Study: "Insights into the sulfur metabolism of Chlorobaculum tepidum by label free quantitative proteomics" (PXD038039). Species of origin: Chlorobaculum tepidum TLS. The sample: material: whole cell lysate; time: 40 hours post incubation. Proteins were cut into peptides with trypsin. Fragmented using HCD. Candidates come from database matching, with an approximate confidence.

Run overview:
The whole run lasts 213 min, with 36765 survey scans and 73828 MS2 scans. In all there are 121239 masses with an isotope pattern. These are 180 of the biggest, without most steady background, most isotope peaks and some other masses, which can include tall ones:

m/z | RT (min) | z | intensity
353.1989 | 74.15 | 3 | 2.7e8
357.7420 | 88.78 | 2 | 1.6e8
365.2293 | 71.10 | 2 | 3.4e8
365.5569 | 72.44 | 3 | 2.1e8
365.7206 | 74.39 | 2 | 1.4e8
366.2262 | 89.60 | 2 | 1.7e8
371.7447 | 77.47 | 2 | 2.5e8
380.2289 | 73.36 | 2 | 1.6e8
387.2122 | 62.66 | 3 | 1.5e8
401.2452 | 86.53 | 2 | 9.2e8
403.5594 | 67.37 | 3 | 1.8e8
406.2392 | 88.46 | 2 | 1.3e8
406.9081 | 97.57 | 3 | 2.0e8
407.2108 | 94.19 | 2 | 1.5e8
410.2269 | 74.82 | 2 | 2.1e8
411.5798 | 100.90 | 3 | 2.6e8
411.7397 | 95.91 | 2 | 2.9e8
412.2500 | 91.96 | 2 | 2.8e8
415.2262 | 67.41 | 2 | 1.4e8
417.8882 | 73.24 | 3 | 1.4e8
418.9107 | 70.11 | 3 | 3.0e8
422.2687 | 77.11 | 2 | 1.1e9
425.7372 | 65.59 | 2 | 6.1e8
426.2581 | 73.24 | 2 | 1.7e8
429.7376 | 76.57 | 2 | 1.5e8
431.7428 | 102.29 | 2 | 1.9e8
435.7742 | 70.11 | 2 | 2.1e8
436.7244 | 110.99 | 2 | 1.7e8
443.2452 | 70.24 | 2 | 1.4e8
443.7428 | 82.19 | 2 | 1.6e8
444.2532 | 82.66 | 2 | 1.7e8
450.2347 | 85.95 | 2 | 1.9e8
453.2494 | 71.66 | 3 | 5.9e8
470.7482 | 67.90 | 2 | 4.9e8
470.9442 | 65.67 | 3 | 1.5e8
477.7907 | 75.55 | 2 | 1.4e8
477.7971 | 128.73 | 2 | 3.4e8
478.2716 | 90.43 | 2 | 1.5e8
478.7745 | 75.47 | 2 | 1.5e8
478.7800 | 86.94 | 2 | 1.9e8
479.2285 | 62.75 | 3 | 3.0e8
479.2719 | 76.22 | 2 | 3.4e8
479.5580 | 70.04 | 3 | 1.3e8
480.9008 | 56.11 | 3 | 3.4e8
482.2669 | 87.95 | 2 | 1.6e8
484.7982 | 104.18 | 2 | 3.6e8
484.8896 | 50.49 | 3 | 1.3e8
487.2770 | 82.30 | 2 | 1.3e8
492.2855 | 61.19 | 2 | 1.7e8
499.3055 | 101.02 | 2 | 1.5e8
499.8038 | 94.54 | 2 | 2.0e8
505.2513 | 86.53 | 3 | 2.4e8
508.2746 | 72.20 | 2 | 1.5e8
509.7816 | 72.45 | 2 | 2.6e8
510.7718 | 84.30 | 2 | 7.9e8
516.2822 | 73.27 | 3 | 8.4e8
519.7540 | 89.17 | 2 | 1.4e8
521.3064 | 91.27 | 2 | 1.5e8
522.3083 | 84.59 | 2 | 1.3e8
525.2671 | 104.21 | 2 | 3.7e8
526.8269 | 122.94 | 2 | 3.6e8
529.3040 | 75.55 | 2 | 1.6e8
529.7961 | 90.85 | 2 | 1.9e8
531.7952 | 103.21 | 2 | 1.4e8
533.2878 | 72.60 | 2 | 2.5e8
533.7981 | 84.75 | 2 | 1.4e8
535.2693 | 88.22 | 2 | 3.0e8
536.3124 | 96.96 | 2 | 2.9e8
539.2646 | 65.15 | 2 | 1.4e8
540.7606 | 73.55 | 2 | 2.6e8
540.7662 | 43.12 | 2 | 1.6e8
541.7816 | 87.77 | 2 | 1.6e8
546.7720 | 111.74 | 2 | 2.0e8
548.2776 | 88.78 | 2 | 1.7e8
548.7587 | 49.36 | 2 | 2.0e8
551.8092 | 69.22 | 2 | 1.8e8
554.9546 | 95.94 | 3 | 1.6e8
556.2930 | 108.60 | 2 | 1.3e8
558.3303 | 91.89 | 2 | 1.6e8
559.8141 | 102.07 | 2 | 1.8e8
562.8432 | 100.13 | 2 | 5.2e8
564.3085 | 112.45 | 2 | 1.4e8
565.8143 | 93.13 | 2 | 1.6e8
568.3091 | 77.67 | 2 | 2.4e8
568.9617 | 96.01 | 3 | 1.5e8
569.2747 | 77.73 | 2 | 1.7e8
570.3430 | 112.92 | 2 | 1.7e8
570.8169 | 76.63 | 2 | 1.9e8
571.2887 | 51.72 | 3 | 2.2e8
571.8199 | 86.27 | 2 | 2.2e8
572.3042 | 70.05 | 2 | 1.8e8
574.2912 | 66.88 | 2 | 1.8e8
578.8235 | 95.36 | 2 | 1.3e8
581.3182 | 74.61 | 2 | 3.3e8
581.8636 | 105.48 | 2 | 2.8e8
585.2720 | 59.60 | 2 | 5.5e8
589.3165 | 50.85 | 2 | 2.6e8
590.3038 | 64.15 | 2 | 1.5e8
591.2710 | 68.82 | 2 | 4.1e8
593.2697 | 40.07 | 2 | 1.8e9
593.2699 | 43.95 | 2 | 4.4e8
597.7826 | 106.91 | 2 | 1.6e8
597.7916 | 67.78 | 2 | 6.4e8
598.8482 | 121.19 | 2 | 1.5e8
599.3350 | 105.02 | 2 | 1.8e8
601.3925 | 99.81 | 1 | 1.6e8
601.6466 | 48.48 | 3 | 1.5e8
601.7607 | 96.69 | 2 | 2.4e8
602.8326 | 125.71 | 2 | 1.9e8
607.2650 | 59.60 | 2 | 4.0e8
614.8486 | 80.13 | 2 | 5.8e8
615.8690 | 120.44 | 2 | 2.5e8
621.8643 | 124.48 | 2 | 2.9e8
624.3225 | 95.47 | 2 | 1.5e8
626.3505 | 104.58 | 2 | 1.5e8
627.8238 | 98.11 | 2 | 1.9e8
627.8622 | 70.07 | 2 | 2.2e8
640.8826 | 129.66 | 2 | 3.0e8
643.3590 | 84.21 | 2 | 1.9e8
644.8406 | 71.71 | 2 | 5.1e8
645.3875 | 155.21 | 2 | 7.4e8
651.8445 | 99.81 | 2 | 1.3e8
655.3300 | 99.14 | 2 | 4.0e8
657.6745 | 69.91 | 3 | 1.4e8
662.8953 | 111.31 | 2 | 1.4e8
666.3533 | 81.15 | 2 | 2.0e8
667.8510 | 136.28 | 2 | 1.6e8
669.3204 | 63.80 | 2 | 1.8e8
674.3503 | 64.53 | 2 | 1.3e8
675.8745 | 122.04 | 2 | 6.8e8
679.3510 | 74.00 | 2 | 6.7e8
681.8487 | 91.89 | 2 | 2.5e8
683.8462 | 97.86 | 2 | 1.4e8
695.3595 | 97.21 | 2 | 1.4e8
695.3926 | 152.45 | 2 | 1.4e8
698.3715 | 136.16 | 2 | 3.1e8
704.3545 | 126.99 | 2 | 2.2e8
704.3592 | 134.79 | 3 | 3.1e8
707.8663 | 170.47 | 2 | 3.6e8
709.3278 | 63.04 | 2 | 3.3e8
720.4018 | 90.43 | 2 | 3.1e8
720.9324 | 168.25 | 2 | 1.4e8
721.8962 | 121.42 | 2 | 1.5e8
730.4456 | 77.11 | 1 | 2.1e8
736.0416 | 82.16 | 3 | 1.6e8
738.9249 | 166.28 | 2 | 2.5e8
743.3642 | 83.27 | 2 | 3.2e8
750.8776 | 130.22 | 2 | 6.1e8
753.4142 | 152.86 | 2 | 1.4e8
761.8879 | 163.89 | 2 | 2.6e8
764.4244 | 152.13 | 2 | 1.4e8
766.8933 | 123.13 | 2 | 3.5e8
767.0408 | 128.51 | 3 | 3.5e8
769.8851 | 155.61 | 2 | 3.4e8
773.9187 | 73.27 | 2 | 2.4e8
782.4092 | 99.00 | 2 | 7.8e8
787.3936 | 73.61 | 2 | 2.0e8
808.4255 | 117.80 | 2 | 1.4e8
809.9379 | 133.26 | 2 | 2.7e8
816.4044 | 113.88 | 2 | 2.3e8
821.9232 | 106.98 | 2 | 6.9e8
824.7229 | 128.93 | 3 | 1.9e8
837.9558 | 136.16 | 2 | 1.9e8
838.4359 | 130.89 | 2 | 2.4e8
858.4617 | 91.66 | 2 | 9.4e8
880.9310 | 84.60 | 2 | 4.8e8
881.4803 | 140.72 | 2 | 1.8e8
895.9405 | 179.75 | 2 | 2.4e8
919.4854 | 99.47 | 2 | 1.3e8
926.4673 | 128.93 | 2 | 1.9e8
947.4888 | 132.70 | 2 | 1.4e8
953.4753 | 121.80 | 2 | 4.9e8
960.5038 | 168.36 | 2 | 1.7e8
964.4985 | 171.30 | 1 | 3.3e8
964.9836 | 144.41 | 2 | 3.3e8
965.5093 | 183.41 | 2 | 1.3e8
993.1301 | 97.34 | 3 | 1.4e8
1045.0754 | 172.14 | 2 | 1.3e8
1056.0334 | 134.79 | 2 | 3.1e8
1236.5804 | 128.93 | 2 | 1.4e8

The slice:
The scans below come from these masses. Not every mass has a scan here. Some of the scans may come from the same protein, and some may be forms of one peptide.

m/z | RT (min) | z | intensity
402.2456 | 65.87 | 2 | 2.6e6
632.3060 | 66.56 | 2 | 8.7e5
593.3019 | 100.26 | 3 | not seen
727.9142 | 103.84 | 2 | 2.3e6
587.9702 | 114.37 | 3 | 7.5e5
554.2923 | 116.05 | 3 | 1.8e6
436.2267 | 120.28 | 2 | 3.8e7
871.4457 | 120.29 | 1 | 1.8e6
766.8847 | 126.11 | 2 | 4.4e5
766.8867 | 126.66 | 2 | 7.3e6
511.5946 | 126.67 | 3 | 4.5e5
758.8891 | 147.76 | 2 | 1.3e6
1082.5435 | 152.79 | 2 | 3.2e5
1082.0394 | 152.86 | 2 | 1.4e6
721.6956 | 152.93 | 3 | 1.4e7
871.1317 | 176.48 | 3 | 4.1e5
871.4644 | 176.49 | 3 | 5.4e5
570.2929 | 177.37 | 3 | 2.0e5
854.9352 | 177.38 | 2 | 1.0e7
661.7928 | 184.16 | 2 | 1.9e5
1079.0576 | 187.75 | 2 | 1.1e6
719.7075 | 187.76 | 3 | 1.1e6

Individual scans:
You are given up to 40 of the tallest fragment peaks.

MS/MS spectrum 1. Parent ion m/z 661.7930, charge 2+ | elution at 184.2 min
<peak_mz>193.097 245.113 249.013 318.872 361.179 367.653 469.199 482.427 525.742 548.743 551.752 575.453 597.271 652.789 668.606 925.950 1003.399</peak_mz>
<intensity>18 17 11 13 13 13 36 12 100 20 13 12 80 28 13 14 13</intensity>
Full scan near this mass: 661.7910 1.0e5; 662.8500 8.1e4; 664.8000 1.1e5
Fragment matches: no assignments
What it could be: unassigned

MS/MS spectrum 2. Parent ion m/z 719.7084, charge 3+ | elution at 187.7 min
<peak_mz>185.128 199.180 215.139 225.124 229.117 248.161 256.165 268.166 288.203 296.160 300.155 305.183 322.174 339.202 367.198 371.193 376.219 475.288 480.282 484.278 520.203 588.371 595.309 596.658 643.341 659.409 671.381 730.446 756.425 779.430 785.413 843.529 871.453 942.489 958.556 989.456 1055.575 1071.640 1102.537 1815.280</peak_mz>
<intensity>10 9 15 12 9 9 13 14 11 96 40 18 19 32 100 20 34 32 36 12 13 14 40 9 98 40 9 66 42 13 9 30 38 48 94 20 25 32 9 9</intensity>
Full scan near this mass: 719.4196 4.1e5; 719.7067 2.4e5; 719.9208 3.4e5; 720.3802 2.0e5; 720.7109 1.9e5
Fragment matches:
mz,ion
288.203,y2 +IR
643.341,y5 +PEE
322.174,y5²⁺
756.425,y6 +I
871.453,y7 +D
942.489,y8 +A
1055.575,y9 +I
300.155,b3 +EIG
989.456,b9
1102.537,b10 +L
225.124,b2-H2O
215.139,a2
520.203,ENFE internal
What it could be:
  EIGVENFEALIADIPEEIR (prob. 90%)

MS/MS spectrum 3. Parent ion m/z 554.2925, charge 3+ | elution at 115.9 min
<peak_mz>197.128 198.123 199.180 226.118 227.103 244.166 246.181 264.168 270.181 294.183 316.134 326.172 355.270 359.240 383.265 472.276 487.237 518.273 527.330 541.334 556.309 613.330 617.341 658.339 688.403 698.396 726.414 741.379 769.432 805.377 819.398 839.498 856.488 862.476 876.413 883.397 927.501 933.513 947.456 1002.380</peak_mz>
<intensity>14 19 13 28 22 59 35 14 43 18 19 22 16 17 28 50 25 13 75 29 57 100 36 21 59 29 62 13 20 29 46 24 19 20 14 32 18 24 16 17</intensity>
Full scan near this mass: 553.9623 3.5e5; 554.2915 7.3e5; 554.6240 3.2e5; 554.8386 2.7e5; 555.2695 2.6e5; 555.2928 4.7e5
Fragment matches:
mz,ion
246.181,y2 +VK
472.276,y4 +PE
658.339,y6 +GE
805.377,y7 +M(+15.99)
876.413,y8 +A
487.237,y9²⁺ +P
541.334,b5
688.403,b6 +F
856.488,b8 +PA
741.379,y7-CH4SO
316.134,PAM(+15.99) internal
326.172,PEV internal
What it could be:
  KALDLFPAM(+15.99)GEPEVK (prob. 99%)
Apparently also in the isolation window: GVLLLGPPGTGK/2 at m/z 554.84, with b3 270.181, b4 383.265, y6 556.309, y7 613.330, y8 726.414, y9 839.498

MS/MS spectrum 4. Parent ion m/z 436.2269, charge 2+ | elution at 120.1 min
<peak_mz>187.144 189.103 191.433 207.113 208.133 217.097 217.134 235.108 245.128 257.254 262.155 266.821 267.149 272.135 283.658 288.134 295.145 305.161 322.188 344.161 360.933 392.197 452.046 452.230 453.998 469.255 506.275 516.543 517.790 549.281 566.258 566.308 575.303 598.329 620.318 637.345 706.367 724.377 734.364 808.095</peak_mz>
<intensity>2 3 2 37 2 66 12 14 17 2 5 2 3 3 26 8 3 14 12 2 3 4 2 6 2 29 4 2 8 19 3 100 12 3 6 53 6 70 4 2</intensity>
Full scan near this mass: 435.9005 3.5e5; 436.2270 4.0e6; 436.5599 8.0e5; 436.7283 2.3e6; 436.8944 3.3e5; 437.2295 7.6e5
Fragment matches:
mz,ion
322.188,y2 +FR
469.255,y3 +F
566.308,y4 +P
283.658,y4²⁺
637.345,y5 +A
724.377,y6 +S
235.108,b2 +FS
305.161,y2-NH3
452.230,y3-NH3
549.281,y4-NH3
620.318,y5-NH3
706.367,y6-H2O
217.097,b2-H2O
288.134,b3-H2O
207.113,a2
217.134,PF-CO internal
245.128,PF internal
267.149,FF-CO internal
295.145,FF internal
392.197,PFF internal
What it could be:
  FSAPFFR (prob. 99%)

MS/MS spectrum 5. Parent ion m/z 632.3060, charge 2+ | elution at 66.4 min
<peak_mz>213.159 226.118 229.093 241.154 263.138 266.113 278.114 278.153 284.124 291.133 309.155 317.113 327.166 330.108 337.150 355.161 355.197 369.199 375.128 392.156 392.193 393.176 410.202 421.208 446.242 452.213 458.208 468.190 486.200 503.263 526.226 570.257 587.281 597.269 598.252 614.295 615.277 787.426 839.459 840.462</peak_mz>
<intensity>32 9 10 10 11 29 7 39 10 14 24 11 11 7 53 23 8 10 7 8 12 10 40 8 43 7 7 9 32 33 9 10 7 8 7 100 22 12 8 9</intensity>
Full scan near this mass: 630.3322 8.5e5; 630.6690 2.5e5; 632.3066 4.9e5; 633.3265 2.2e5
Fragment matches: no assignments
What it could be: unassigned

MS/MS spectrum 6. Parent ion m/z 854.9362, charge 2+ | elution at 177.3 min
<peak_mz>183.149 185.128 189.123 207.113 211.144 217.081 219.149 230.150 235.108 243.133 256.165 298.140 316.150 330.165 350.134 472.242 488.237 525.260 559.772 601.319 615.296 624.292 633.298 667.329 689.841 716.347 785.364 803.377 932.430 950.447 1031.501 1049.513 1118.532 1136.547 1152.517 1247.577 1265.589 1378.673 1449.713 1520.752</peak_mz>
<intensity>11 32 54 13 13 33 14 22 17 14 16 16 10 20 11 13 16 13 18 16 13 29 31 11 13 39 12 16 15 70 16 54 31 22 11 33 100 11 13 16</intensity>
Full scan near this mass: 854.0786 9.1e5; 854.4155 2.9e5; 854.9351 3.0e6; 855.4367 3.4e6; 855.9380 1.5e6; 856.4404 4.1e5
Fragment matches:
mz,ion
189.123,y2 +LG
230.150,b2 +TK
488.237,b4 +EE
601.319,b5 +L
716.347,b6 +D
803.377,b7 +S
950.447,b8 +F
1049.513,b9 +V
525.260,b9²⁺
1136.547,b10 +S
1265.589,b11 +E
633.298,b11²⁺
1378.673,b12 +L
689.841,b12²⁺
1449.713,b13 +A
1520.752,b14 +A
785.364,b7-H2O
932.430,b8-H2O
1031.501,b9-H2O
1118.532,b10-H2O
559.772,b10-H2O²⁺
1247.577,b11-H2O
624.292,b11-H2O²⁺
185.128,LA internal
207.113,SF-CO internal
217.081,SE internal
235.108,SF internal
243.133,EL internal
256.165,LAA internal
298.140,LDS-H2O internal
316.150,LDS internal
330.165,SEL internal
350.134,DSF internal
What it could be:
  TKEELDSFVSELAALG (prob. 99%)

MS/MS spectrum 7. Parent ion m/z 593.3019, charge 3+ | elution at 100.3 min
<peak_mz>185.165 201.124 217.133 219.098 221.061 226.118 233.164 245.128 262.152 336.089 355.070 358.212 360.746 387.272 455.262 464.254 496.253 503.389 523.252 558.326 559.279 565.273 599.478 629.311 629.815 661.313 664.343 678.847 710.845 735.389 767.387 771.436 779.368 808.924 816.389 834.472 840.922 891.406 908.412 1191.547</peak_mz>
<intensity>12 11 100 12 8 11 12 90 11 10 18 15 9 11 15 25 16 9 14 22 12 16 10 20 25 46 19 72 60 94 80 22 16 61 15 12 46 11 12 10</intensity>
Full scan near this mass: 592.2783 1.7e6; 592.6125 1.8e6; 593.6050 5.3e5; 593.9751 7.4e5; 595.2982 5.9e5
Fragment matches:
mz,ion
496.253,y8²⁺
661.313,y11²⁺ +NTD
710.845,y12²⁺ +V
767.387,y13²⁺ +I
840.922,y14²⁺ +F
245.128,b2 +PF
358.212,b3 +I
464.254,y8-CH4SO²⁺
629.311,y11-CH4SO²⁺
678.847,y12-CH4SO²⁺
735.389,y13-CH4SO²⁺
808.924,y14-CH4SO²⁺
217.133,a2
629.815,y11-CH4SO²⁺+i
What it could be:
  PFIVNTDAERAEM(+15.99)LR (prob. 90%)

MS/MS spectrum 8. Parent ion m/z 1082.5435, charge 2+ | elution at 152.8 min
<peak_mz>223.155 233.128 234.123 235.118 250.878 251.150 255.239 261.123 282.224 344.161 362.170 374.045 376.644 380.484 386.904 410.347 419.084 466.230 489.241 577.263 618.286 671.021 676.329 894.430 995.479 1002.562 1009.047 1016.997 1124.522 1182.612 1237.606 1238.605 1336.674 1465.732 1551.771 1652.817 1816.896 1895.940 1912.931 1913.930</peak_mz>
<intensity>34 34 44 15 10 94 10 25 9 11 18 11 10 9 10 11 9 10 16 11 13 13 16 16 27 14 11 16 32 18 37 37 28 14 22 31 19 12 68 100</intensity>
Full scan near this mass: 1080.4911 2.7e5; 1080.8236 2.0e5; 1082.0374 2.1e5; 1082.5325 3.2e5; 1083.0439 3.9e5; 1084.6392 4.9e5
Fragment matches:
mz,ion
489.241,y5
618.286,y6 +E
894.430,y8 +YL
995.479,y9 +T
1124.522,y10 +E
1237.606,y11 +L
1336.674,y12 +V
1551.771,y14 +SQ
1652.817,y15 +T
1912.931,y17 +PY
251.150,b2 +LH
1816.896,b16
223.155,a2
233.128,PY-CO internal
235.118,HP internal
261.123,PY internal
344.161,PYT-H2O internal
362.170,PYT internal
577.263,PYTSQ internal
676.329,PYTSQV internal
1238.605,y11+i
1913.930,y17+i
What it could be:
  LHPYTSQVLETYLEAAGDR isolated at M+1 (prob. 99%)

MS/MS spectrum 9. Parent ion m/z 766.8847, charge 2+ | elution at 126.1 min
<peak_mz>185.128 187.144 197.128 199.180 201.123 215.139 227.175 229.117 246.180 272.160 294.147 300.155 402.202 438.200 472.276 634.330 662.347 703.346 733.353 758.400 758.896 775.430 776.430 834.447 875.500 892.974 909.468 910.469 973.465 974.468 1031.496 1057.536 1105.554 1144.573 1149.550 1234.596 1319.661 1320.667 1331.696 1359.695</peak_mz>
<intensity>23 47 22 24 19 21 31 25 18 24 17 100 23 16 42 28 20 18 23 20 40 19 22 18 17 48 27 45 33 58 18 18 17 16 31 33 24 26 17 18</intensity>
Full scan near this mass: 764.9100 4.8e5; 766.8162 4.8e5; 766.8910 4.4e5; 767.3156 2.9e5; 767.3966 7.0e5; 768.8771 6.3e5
Fragment matches:
mz,ion
246.180,y2 +VK
472.276,y4 +PE
973.465,y9
185.128,b2 +AL
300.155,b3 +D
909.468,y9-CH4SO
272.160,a3
What it could be:
  ALDLFPAM(+15.99)GEPEVK (prob. 90%)

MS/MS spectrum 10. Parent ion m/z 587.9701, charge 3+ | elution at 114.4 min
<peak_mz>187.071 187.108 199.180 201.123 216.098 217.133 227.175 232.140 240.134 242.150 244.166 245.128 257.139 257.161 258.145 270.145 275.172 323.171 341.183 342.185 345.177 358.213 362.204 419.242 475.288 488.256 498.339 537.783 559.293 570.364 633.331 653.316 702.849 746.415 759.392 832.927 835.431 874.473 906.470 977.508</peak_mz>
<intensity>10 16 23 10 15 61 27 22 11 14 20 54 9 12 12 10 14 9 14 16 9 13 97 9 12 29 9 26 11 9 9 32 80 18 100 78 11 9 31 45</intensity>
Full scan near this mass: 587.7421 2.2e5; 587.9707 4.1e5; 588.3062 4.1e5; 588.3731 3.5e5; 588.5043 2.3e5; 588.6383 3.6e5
Against scan 7, this peptide measures about 16.00 Da lighter. Recurring here: that scan's b2 and b3. Shifted by that mass, divided by the ion's charge: that scan's y8²⁺ to 488.256, y11²⁺ to 653.316, y12²⁺ to 702.849, y13²⁺ to 759.392, y14²⁺ to 832.927.
Fragment matches:
mz,ion
419.242,y3 +MLR
488.256,y8²⁺
653.316,y11²⁺ +NTD
702.849,y12²⁺ +V
759.392,y13²⁺ +I
832.927,y14²⁺ +F
245.128,b2 +PF
358.213,b3 +I
217.133,a2
187.071,DA internal
216.098,NT internal
What it could be:
  PFIVNTDAERAEMLR (prob. 90%)

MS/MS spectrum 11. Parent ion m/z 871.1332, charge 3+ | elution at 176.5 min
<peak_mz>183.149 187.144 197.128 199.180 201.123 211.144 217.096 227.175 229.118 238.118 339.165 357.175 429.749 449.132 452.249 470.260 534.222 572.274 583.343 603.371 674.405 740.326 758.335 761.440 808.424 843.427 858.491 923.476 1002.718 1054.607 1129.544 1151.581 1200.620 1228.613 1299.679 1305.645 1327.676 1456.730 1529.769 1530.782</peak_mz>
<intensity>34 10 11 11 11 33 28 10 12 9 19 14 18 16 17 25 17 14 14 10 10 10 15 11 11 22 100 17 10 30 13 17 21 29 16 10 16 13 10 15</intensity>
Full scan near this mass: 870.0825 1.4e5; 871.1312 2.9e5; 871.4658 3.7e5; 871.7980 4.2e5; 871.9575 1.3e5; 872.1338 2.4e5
Fragment matches:
mz,ion
603.371,y5
674.405,y6 +A
761.440,y7 +S
858.491,y8 +P
429.749,y8²⁺
1054.607,y10 +PV
1129.544,b9
1228.613,b10 +V
1327.676,b11 +V
1456.730,b12 +E
217.096,b2-H2O
1200.620,a10
1299.679,a11
357.175,PSAT internal
452.249,PVPSA internal
470.260,PSATI internal
583.343,PSATII internal
What it could be:
  FSAPFFREFVVETPVPSATIIEK (prob. 90%)

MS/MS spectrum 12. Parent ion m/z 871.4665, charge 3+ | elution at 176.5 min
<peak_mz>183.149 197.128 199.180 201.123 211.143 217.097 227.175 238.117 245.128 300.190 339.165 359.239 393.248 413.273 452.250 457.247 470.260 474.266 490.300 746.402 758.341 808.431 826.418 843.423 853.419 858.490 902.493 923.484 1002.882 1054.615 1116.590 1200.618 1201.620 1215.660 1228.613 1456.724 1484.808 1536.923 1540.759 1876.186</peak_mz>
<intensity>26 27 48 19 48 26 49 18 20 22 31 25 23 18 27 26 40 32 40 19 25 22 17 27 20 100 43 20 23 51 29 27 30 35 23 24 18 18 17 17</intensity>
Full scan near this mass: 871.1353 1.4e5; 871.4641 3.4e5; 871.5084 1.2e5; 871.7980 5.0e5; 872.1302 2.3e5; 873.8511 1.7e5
Fragment matches:
mz,ion
858.490,y8
1054.615,y10 +PV
1228.613,b10
1456.724,b12 +VE
217.097,b2-H2O
1540.759,b13-NH3
1200.618,a10
452.250,PVPSA internal
470.260,PSATI internal
1201.620,a10+i
What it could be:
  FSAPFFREFVVETPVPSATIIEK isolated at M+1 (prob. 60%)
  something else (prob. 40%)

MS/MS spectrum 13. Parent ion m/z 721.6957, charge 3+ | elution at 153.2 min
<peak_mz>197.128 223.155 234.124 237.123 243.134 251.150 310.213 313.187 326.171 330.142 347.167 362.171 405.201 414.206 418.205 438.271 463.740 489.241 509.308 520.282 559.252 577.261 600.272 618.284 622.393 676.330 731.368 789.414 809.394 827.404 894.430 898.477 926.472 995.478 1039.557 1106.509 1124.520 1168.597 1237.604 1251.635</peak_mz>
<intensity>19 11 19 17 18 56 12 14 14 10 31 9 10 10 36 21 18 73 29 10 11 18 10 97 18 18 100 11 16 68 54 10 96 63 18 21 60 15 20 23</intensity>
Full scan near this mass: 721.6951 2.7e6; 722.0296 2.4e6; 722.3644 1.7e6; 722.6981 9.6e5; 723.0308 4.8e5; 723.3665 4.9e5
Fragment matches:
mz,ion
347.167,y3 +GDR
418.205,y4 +A
489.241,y5 +A
618.284,y6 +E
731.368,y7 +L
894.430,y8 +Y
995.478,y9 +T
1124.520,y10 +E
1237.604,y11 +L
251.150,b2 +LH
827.404,b7
414.206,b7²⁺
926.472,b8 +V
463.740,b8²⁺
1039.557,b9 +L
520.282,b9²⁺
1168.597,b10 +E
330.142,y3-NH3
600.272,y6-H2O
1106.509,y10-H2O
809.394,b7-H2O
405.201,b7-H2O²⁺
1251.635,b11-H2O
223.155,a2
898.477,a8
243.134,LE internal
362.171,PYT internal
577.261,PYTSQ internal
676.330,PYTSQV internal
What it could be:
  LHPYTSQVLETYLEAAGDR (prob. 99%)

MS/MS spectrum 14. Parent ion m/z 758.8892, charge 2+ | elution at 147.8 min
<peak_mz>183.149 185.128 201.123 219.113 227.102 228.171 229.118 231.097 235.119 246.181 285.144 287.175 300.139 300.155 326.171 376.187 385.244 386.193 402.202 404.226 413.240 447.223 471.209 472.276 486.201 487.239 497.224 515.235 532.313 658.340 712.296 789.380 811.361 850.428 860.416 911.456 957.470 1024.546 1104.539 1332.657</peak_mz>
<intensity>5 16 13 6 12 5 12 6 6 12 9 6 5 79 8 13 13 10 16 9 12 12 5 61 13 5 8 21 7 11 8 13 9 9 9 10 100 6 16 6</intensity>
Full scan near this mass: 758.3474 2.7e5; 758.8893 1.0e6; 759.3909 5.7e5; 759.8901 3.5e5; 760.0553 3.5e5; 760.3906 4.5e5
Relative to scan 9, this peptide measures about 15.99 Da lighter. The peaks in common include that scan's b2, b3, y2 and y4. Moved by the same mass: that scan's y9 to 957.470.
Fragment matches:
mz,ion
246.181,y2 +VK
472.276,y4 +PE
658.340,y6 +GE
789.380,y7 +M
860.416,y8 +A
957.470,y9 +P
1104.539,y10 +F
1332.657,y12 +DL
185.128,b2 +AL
300.155,b3 +D
413.240,b4 +L
228.171,y2-H2O
386.193,y7-H2O²⁺
385.244,a4
201.123,LD-CO internal
227.102,EP internal
229.118,LD internal
300.139,PAM internal
326.171,PEV internal
376.187,DLF internal
486.201,PAMGE internal
What it could be:
  ALDLFPAMGEPEVK (prob. 99%)

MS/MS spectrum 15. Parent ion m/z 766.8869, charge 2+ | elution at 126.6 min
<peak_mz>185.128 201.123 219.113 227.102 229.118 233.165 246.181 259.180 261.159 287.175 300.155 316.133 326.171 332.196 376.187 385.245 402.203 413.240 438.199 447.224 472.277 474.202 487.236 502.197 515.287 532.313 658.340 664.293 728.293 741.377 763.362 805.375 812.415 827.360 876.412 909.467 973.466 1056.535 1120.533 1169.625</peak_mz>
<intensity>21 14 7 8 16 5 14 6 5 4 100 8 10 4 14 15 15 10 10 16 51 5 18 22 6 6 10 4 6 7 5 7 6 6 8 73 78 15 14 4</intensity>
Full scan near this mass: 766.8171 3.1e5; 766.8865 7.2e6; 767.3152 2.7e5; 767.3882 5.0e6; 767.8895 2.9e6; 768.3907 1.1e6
The same precursor as scan 9. Recurring here: that scan's b2, b3, y2, y4 and y9.
Fragment matches:
mz,ion
246.181,y2 +VK
472.277,y4 +PE
658.340,y6 +GE
805.375,y7 +M(+15.99)
876.412,y8 +A
973.466,y9 +P
487.236,y9²⁺
1120.533,y10 +F
185.128,b2 +AL
300.155,b3 +D
413.240,b4 +L
741.377,y7-CH4SO
812.415,y8-CH4SO
909.467,y9-CH4SO
1056.535,y10-CH4SO
1169.625,y11-CH4SO
385.245,a4
201.123,LD-CO internal
227.102,EP internal
229.118,LD internal
233.165,LF-CO internal
261.159,LF internal
316.133,PAM(+15.99) internal
326.171,PEV internal
376.187,DLF internal
502.197,PAM(+15.99)GE internal
What it could be:
  ALDLFPAM(+15.99)GEPEVK (prob. 99%)

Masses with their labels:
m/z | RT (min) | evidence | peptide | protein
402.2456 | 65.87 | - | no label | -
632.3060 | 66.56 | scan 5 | no label | -
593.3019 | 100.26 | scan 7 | PFIVNTDAERAEM(+15.99)LR | gcvPA
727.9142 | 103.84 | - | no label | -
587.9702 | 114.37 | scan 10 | PFIVNTDAERAEMLR | gcvPA
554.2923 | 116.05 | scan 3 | KALDLFPAM(+15.99)GEPEVK | gcvPA
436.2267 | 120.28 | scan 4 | FSAPFFR | gcvPA
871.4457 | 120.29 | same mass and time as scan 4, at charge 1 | FSAPFFR | gcvPA
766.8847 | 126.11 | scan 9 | ALDLFPAM(+15.99)GEPEVK | gcvPA
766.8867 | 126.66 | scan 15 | ALDLFPAM(+15.99)GEPEVK | gcvPA
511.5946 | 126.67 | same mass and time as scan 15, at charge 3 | ALDLFPAM(+15.99)GEPEVK | gcvPA
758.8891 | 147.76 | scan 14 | ALDLFPAMGEPEVK | gcvPA
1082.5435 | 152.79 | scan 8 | LHPYTSQVLETYLEAAGDR isolated at M+1 | gcvPA
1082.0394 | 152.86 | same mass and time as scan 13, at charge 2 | LHPYTSQVLETYLEAAGDR | gcvPA
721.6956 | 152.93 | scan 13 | LHPYTSQVLETYLEAAGDR | gcvPA
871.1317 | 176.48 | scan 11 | FSAPFFREFVVETPVPSATIIEK | gcvPA
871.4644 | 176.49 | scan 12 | FSAPFFREFVVETPVPSATIIEK isolated at M+1 (uncertain) | gcvPA, if the peptide is right
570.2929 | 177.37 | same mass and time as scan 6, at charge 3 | TKEELDSFVSELAALG | gcvPA
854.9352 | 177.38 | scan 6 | TKEELDSFVSELAALG | gcvPA
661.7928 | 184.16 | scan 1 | no label | -
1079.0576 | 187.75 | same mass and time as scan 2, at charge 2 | EIGVENFEALIADIPEEIR | gcvPA
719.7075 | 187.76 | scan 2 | EIGVENFEALIADIPEEIR | gcvPA

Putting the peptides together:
- Scans 2, 3, 4, 6, 7, 8, 9, 10, 11, 13, 14 and 15: 8 peptides of Probable glycine dehydrogenase (decarboxylating) subunit 1 (gcvPA, Q8KC05). These scans cover residues 2-35, 38-52, 162-180, 378-400 and 429-444 of its 444 residues. Scan 12 may belong here too.